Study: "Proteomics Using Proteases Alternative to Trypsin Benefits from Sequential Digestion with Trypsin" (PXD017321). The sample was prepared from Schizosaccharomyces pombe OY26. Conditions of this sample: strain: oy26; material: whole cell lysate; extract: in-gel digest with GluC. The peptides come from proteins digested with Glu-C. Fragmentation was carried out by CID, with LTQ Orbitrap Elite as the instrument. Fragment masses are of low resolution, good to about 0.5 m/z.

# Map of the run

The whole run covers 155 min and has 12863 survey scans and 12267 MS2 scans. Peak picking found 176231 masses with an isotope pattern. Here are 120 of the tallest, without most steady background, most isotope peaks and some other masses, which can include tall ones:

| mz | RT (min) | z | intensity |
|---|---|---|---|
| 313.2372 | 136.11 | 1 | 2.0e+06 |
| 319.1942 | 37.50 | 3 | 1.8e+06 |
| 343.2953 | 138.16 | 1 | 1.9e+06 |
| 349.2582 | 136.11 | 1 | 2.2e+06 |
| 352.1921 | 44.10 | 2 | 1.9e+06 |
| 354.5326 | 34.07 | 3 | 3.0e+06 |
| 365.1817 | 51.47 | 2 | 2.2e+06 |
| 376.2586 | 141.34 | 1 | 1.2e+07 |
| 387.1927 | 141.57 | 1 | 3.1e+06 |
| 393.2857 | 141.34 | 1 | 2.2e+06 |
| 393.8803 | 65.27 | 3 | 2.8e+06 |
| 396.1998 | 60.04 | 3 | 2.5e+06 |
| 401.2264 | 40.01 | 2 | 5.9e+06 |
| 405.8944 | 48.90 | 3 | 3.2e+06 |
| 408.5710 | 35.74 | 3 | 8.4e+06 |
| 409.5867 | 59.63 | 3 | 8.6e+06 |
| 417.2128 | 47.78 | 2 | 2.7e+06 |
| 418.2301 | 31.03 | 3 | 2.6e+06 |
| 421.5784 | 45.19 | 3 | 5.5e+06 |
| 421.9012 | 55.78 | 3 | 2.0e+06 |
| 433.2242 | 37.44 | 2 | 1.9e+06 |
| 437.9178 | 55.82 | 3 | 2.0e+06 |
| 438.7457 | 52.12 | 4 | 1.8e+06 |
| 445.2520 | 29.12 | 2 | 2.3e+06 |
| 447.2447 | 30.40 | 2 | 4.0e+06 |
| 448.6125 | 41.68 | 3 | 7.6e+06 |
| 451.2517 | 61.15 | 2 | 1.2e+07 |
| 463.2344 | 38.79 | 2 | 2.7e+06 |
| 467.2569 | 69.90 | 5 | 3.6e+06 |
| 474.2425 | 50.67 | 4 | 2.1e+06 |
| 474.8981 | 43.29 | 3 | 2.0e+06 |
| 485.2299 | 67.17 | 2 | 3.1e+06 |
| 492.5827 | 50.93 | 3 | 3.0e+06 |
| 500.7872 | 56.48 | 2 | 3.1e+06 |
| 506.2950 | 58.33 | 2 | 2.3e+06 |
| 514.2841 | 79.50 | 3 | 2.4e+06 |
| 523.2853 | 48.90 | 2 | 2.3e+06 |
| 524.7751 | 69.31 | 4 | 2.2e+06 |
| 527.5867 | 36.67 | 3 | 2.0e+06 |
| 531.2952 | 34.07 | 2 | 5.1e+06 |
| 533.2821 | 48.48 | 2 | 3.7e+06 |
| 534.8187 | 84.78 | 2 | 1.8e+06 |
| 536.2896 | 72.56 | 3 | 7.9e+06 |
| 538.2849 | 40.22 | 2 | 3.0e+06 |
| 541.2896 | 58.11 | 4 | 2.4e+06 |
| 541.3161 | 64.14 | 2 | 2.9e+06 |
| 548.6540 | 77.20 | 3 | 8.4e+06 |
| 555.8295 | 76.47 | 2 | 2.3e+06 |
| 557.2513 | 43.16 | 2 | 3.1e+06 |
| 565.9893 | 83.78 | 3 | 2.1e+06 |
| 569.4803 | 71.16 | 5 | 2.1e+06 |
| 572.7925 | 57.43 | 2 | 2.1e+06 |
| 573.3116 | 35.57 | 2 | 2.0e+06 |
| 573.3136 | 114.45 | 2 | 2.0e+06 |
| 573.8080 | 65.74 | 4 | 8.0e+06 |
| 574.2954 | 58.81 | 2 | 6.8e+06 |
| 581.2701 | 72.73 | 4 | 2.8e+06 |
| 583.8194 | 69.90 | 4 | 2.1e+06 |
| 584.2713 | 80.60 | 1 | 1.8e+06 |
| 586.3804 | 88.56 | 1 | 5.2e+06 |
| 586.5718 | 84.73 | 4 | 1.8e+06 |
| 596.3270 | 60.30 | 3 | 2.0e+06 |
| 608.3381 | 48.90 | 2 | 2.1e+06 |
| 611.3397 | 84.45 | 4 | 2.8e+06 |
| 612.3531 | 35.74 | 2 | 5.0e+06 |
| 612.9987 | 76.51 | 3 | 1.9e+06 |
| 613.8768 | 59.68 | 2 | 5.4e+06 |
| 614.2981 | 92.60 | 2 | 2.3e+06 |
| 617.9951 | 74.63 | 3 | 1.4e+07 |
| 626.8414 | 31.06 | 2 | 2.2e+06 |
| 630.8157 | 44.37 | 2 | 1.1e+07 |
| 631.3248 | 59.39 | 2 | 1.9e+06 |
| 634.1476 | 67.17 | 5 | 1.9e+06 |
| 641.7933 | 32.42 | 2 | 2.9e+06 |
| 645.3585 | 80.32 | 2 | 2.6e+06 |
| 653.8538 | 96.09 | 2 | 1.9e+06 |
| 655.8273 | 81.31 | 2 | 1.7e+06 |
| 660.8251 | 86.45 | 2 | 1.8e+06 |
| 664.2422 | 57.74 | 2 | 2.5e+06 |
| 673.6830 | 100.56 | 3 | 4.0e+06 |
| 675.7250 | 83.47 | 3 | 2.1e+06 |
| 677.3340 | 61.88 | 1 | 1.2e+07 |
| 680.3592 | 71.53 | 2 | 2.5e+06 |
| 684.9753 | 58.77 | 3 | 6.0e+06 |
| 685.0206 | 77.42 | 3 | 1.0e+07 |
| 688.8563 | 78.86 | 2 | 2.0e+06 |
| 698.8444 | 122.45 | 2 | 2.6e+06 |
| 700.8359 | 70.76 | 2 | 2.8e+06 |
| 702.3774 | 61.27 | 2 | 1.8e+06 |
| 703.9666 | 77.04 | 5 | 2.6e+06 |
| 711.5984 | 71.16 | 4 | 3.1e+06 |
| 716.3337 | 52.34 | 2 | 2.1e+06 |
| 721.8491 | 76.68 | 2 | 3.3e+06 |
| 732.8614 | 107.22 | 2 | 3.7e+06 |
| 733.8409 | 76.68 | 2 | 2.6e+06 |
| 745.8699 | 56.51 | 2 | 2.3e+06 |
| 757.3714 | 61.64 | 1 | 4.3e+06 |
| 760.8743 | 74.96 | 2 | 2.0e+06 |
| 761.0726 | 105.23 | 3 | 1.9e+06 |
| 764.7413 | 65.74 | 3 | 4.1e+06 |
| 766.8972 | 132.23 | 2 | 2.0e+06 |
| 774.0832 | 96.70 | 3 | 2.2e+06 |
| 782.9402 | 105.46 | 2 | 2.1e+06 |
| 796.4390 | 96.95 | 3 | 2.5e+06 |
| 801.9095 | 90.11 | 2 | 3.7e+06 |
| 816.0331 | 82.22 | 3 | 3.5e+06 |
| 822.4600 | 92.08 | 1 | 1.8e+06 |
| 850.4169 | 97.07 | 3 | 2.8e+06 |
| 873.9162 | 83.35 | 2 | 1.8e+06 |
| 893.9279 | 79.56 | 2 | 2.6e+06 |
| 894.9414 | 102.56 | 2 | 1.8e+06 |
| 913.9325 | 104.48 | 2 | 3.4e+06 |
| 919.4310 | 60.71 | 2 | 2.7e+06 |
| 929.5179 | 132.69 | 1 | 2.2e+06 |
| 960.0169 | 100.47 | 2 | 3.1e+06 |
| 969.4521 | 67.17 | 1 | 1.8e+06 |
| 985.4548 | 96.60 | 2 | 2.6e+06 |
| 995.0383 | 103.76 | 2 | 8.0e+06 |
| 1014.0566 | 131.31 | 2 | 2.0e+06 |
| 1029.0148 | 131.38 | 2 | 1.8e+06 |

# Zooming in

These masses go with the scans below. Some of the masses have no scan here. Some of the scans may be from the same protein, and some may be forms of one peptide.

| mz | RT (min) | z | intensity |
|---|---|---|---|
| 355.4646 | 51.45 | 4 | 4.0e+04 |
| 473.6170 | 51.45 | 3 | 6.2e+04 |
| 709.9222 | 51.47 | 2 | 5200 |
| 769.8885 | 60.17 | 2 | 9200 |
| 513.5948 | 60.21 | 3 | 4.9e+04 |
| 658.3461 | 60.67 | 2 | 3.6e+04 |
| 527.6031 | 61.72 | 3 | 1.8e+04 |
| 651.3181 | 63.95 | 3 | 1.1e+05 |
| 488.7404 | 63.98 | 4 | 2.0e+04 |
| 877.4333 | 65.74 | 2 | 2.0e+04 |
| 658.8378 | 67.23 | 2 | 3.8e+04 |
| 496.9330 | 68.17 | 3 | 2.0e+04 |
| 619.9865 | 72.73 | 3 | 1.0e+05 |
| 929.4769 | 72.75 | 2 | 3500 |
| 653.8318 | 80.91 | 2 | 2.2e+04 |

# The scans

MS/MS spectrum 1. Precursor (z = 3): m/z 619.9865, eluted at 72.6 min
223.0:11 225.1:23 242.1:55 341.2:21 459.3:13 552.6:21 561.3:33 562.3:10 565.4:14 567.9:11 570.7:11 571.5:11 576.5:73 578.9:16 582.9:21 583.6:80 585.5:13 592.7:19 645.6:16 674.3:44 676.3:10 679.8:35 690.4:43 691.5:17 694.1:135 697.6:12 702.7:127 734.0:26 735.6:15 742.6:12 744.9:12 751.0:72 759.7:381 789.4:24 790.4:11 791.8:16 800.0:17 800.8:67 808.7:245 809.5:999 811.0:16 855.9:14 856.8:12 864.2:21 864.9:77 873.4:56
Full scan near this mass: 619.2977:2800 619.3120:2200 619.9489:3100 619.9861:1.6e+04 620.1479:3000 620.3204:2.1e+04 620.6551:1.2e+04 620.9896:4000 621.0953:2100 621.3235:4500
Best hit: IQVNGGSVADKVEWARE (prob. 99%)
Peak assignments: 759.7: y(14)++, 808.7: y(15)++, 694.1: y(13)-NH3++, 702.7: y(13)++, 242.1: b(2), 690.4: y(5), 561.3: y(4), 789.4: y(6), 225.1: b(2)-NH3, 552.6: y(9)++, 341.2: b(3), 691.5: y(5) isotope, 790.4: y(6) isotope, 562.3: y(4) isotope

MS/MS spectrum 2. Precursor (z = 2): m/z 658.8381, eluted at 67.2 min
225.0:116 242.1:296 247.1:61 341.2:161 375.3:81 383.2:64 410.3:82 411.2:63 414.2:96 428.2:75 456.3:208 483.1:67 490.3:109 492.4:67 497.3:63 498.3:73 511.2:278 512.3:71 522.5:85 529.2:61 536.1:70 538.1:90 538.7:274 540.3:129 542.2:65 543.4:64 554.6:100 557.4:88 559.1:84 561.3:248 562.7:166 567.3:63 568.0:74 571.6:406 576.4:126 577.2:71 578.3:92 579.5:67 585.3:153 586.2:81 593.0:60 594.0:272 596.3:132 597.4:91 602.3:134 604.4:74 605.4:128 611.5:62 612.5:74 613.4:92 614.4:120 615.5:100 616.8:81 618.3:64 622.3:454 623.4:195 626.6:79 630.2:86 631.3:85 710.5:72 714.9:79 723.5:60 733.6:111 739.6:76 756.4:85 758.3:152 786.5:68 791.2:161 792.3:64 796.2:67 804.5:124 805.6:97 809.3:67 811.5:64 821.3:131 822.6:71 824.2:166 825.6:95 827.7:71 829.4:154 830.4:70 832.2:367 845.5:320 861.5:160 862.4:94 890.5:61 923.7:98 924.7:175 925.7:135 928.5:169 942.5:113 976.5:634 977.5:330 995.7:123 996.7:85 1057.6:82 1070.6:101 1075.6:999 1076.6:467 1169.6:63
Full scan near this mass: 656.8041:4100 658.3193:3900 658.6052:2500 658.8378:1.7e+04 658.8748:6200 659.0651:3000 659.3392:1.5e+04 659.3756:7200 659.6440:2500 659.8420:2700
Best hit: IQVN(deam)GGSVADKVE (prob. 99%)
Peak assignments: 1075.6: y(11), 976.5: y(10), 1076.6: y(11) isotope, 977.5: y(10) isotope, 242.1: b(2), 561.3: y(5), 456.3: b(4), 341.2: b(3), 861.5: y(9), 602.3: y(12)++, 804.5: y(8), 942.5: b(10), 490.3: y(4), 1070.6: b(11), 862.4: y(9) isotope, 756.4: b(8), 375.3: y(3), 428.2: a(4), 786.5: y(8)-H2O, 1169.6: b(12), 247.1: y(2)

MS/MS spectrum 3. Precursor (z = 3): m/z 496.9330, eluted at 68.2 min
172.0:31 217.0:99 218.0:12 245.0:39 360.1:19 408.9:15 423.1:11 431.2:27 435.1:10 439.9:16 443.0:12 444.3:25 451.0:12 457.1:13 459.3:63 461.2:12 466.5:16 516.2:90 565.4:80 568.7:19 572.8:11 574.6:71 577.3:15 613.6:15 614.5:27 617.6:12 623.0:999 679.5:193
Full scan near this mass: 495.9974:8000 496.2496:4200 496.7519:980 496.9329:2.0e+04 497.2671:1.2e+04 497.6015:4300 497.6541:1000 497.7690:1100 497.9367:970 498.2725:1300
Best hit: MIDVIGVTRGKGNE (prob. 90%)
Peak assignments: 623.0: y(12)++, 679.5: y(13)++, 217.0: a(2), 516.2: y(10)++, 565.4: y(11)++

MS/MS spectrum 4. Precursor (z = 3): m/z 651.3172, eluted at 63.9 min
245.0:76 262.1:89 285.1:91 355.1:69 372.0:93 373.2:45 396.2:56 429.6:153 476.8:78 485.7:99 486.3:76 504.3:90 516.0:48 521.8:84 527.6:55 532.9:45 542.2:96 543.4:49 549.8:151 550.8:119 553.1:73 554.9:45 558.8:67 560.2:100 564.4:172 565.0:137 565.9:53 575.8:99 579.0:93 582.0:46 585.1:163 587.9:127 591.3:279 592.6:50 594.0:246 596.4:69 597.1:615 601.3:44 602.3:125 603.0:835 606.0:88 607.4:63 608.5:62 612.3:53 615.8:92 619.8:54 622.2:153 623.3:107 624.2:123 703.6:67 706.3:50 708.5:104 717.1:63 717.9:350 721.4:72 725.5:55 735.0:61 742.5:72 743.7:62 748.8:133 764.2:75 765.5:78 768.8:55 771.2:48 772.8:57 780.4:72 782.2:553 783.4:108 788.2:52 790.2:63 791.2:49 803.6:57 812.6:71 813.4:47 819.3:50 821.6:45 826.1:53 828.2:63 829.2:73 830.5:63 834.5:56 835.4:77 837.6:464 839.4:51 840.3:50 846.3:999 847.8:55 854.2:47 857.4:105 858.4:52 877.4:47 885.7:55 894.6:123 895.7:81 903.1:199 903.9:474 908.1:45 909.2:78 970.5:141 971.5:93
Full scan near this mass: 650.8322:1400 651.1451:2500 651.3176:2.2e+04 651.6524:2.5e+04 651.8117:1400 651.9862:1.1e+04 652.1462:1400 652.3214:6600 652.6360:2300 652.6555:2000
Best hit: HFEKTVDIKSTFEQNE (prob. 99%)
Peak assignments: 846.3: b(14)++, 782.2: b(13)++, 903.1: b(15)++, 429.6: b(7)++ or b(11)+++, 549.8: b(9)++, 970.5: b(8), 857.4: b(7), 708.5: b(12)-H2O++, 485.7: b(8)++, 542.2: b(4), 971.5: b(8) isotope, 285.1: b(2), 262.1: y(2), 606.0: y(10)++ or y(15)+++, 521.8: b(13)+++, 742.5: b(6), 858.4: b(7) isotope

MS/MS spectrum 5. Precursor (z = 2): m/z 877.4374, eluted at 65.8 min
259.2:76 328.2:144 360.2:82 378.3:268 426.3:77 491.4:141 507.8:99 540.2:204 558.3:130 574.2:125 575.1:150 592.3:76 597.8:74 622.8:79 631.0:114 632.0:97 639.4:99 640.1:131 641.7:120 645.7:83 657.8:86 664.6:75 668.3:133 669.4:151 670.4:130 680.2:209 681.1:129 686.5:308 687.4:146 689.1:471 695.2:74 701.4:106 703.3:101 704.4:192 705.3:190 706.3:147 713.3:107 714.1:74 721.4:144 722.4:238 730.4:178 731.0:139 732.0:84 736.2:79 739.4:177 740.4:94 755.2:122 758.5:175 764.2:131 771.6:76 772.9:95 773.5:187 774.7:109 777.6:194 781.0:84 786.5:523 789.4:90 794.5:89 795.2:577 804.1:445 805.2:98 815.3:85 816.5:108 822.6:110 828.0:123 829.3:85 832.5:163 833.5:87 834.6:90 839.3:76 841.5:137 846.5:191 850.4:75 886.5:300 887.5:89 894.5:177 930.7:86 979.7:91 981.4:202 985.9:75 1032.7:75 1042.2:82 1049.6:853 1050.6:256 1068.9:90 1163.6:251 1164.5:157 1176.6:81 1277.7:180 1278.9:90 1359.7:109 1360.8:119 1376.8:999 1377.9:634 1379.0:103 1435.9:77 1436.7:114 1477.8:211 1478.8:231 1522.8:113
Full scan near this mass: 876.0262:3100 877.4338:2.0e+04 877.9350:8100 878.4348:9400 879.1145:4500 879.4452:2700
Best hit: KLTSQQSLYNNVTEE (prob. 99%)
Peak assignments: 1376.8: b(12), 1049.6: b(9), 1377.9: b(12) isotope, 689.1: b(12)++, 804.1: b(14)++, 686.5: b(6), 886.5: b(8), 378.3: y(3), 1050.6: b(9) isotope, 1163.6: b(10), 1478.8: b(13) isotope, 1477.8: b(13), 540.2: b(5)-H2O, 981.4: y(8), 773.5: b(7), 1277.7: b(11), 1164.5: b(10) isotope, 669.4: b(6)-NH3, 687.4: b(6) isotope, 668.3: b(6)-H2O, 558.3: b(5), 774.7: b(7) isotope, 1359.7: b(12)-NH3, 887.5: b(8) isotope, 360.2: y(3)-H2O, 259.2: y(2)-H2O, 1032.7: b(9)-NH3, 850.4: y(7)-H2O

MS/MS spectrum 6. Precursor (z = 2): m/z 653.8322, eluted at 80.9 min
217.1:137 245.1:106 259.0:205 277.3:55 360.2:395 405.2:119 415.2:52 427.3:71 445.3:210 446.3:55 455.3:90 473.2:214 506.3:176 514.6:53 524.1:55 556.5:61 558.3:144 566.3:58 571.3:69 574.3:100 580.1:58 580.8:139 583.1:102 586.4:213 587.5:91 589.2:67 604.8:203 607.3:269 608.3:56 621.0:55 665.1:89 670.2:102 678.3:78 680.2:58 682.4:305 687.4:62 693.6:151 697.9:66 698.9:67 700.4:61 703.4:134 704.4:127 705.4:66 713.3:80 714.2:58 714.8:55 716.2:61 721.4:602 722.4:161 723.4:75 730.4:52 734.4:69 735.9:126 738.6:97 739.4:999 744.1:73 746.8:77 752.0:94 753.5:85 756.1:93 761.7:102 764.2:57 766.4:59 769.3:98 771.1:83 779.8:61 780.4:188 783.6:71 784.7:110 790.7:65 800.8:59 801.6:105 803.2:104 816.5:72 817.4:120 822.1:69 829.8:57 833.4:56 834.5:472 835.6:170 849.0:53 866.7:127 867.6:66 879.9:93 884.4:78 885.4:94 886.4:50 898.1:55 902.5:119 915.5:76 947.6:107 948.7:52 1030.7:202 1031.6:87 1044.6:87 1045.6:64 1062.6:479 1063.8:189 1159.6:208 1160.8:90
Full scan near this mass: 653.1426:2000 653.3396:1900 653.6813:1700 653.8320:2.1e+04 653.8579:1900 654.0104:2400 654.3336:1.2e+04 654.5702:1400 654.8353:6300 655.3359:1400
Best hit: IMDILNTTKEE (prob. 99%)
Peak assignments: 721.4: y(6), 1062.6: y(9), 834.5: y(7), 360.2: b(3), 682.4: b(6)-H2O, 607.3: y(5), 473.2: b(4), 586.4: b(5), 445.3: a(4), 1159.6: b(10), 1030.7: b(9), 1063.8: y(9) isotope, 506.3: y(4), 835.6: y(7) isotope, 722.4: y(6) isotope, 703.4: y(6)-H2O, 817.4: y(7)-NH3, 405.2: y(3), 902.5: b(8), 947.6: y(8), 245.1: b(2), 885.4: b(8)-NH3, 587.5: b(5) isotope, 455.3: b(4)-H2O, 1031.6: b(9) isotope, 1044.6: y(9)-H2O, 884.4: b(8)-H2O, 816.5: y(7)-H2O, 700.4: b(6), 608.3: y(5) isotope, 277.3: y(2), 948.7: y(8) isotope, 886.4: b(8)-NH3 isotope

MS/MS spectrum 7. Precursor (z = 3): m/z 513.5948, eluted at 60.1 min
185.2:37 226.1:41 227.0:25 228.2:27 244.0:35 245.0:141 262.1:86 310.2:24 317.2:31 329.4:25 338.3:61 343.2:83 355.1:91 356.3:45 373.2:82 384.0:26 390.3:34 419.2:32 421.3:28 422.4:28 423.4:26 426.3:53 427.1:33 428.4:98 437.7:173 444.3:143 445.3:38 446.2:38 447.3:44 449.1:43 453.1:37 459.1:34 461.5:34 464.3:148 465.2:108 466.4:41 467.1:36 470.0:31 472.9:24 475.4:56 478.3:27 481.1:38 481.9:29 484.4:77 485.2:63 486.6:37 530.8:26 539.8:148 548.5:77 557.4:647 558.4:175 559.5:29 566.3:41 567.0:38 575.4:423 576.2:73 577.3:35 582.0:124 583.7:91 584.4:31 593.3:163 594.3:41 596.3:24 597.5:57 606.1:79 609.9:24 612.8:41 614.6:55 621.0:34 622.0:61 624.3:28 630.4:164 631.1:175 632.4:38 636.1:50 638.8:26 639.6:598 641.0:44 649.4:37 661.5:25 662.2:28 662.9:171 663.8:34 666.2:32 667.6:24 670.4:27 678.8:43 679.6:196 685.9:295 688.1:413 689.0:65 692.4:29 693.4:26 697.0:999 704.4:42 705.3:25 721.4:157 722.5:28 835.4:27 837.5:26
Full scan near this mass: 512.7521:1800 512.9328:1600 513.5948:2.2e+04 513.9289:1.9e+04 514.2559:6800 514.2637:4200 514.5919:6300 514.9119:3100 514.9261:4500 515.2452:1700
Against scan 4, the neutral mass is about 413.17 Da lighter. Shared peaks include scan 4's y(2). Moved by the same mass, divided by the ion's charge: that scan's b(7) to 444.3 (b(4) here), b(8) to 557.4 (b(5) here), b(9)++ to 343.2 (b(6)++ here), b(13)++ to 575.4 (b(10)++ here), b(14)++ to 639.6 (b(11)++ here).
Best hit: KTVDIKSTFEQNE (prob. 99%)
Peak assignments: 557.4: b(5), 639.6: b(11)++, 575.4: b(10)++, 558.4: b(5) isotope, 437.7: b(8)++, 630.4: b(11)-H2O++, 444.3: b(4), 245.0: y(2)-NH3, 428.4: b(8)-H2O++, 262.1: y(2), 343.2: b(6)++, 373.2: y(3)-NH3, 445.3: b(4) isotope, 666.2: y(5)

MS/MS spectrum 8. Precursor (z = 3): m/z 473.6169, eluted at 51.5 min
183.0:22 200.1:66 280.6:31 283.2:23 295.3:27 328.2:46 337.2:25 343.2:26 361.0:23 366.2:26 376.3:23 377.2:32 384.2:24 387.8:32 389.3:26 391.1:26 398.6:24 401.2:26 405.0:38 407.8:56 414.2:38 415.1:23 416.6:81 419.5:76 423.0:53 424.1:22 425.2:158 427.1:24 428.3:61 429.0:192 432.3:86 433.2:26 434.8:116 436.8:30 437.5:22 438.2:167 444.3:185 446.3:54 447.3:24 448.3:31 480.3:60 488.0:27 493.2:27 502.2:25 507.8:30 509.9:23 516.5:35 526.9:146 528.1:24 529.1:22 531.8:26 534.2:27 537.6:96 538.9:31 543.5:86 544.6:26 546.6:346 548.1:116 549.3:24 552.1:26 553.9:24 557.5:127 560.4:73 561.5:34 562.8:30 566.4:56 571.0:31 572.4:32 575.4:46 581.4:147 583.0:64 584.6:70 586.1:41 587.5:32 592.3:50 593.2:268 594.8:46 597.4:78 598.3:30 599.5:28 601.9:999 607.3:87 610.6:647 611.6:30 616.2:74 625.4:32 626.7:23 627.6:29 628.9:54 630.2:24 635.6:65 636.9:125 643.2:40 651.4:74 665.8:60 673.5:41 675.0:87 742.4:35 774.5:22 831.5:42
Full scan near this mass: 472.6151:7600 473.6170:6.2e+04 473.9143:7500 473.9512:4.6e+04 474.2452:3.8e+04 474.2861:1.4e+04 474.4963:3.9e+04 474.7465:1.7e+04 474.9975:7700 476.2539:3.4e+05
Best hit: AKQFLGTLKKDVA (prob. 99%)
Peak assignments: 610.6: y(11)++, 546.6: y(10)++, 444.3: b(12)+++ or y(12)-H2O+++, 432.3: y(4), 416.6: y(8)++, 200.1: b(2), 831.5: y(8), 673.5: y(6), 433.2: y(4) isotope, 774.5: y(7)

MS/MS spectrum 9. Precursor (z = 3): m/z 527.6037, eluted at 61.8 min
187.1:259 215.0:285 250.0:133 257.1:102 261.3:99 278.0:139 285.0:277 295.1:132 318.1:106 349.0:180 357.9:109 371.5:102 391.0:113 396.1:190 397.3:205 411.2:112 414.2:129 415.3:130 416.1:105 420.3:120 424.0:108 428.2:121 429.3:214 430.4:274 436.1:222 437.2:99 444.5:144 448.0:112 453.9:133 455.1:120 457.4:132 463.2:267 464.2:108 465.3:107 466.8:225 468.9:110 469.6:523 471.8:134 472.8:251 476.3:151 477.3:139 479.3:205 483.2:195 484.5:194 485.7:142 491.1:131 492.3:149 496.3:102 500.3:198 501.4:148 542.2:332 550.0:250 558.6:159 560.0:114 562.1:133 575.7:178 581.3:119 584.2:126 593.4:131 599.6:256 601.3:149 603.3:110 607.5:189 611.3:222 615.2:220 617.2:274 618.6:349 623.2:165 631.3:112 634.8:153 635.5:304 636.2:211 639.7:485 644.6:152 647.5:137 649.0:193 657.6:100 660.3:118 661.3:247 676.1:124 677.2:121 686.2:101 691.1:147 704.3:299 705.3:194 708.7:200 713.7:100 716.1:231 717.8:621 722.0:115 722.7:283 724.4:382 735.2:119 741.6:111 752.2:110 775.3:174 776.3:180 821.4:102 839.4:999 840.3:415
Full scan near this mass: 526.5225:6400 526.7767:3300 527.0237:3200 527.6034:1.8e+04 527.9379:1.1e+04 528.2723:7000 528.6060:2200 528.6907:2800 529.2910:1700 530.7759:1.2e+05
Compared with scan 4, the neutral mass is about 371.14 Da lighter. Shared peaks include scan 4's b(2) and b(4). Moved by the same mass, divided by the ion's charge: scan 4's b(15)++ to 717.8 (b(12)++ here).
Best hit: HFEKTVDIKSTFE (prob. 99%)
Peak assignments: 839.4: y(7), 717.8: b(12)++, 469.6: y(8)++, 840.3: y(7) isotope, 724.4: y(6), 542.2: b(4), 285.0: b(2), 611.3: y(5), 429.3: b(7)++, 483.2: y(4), 649.0: y(11)++, 396.1: y(3), 295.1: y(2), 593.4: b(10)++ or y(5)-H2O, 414.2: b(3), 420.3: y(7)++ or b(7)-H2O++, 257.1: a(2)

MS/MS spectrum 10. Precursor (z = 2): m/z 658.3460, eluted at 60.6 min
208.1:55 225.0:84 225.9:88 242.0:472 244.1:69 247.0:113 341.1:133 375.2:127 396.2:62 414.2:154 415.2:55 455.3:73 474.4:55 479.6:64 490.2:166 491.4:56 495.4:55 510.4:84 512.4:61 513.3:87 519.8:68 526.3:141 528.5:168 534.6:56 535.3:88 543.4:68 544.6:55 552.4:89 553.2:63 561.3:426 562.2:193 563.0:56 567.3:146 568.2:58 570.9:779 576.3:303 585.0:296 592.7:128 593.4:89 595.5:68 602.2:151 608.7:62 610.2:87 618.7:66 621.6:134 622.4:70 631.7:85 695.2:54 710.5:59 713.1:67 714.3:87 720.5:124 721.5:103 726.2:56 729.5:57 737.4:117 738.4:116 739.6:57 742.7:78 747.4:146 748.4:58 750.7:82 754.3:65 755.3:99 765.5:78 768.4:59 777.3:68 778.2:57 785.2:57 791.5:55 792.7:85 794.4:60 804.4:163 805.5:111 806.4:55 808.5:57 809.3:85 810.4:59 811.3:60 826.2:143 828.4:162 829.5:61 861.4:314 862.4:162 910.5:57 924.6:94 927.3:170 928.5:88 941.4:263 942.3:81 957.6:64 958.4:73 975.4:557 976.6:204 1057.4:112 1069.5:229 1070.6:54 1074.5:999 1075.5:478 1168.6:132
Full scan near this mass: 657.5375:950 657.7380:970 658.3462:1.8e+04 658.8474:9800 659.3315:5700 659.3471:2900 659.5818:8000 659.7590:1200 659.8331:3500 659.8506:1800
Relative to scan 2, this peptide measures about 0.98 Da lighter. Shared peaks include that scan's b(2), b(3), y(2), y(3), y(4), y(5), y(8) and y(9).
Best hit: IQVNGGSVADKVE (prob. 99%)
Peak assignments: 1074.5: y(11), 975.4: y(10), 1075.5: y(11) isotope, 242.0: b(2), 561.3: y(5), 861.4: y(9), 941.4: b(10), 1069.5: b(11), 562.2: y(5) isotope, 490.2: y(4), 804.4: y(8), 862.4: y(9) isotope, 747.4: y(7), 341.1: b(3), 1168.6: b(12), 375.2: y(3), 737.4: b(8)-H2O, 247.0: y(2), 755.3: b(8), 809.3: b(9)-NH3, 225.0: b(2)-NH3, 942.3: b(10) isotope, 958.4: y(10)-NH3, 455.3: b(4), 512.4: b(5), 748.4: y(7) isotope, 491.4: y(4) isotope, 495.4: b(5)-NH3, 1070.6: b(11) isotope

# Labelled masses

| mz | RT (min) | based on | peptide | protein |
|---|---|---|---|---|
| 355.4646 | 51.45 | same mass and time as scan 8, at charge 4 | AKQFLGTLKKDVA | rpl301 (or a close relative) |
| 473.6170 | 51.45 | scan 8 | AKQFLGTLKKDVA | rpl301 (or a close relative) |
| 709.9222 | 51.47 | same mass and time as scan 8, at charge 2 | AKQFLGTLKKDVA | rpl301 (or a close relative) |
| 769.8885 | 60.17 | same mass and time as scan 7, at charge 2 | KTVDIKSTFEQNE | rpl301 (or a close relative) |
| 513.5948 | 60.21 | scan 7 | KTVDIKSTFEQNE | rpl301 (or a close relative) |
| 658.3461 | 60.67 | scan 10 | IQVNGGSVADKVE | rpl301 (or a close relative) |
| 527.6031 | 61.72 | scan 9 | HFEKTVDIKSTFE | rpl301 (or a close relative) |
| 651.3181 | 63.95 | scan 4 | HFEKTVDIKSTFEQNE | rpl301 (or a close relative) |
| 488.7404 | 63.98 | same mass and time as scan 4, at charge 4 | HFEKTVDIKSTFEQNE | rpl301 (or a close relative) |
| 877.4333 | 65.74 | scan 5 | KLTSQQSLYNNVTEE | alm1 |
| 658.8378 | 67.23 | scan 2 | IQVN(deam)GGSVADKVE | rpl301 (or a close relative) |
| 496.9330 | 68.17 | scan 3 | MIDVIGVTRGKGNE | rpl301 (or a close relative) |
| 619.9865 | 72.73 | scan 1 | IQVNGGSVADKVEWARE | rpl301 (or a close relative) |
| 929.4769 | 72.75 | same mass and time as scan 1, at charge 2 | IQVNGGSVADKVEWARE | rpl301 (or a close relative) |
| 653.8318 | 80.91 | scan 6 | IMDILNTTKEE | alm1 |

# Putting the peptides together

- Scans 1, 2, 3, 4, 7, 8, 9 and 10: 7 peptides of Large ribosomal subunit protein uL3A (rpl301, P40372). These scans cover residues 181-227 and 376-388 of its 388 residues. Each could also come from a close relative.
- Scans 5 and 6: 2 peptides of Nucleoporin alm1 (alm1, Q9UTK5). These scans cover residues 308-322 and 1465-1475 of its 1727 residues.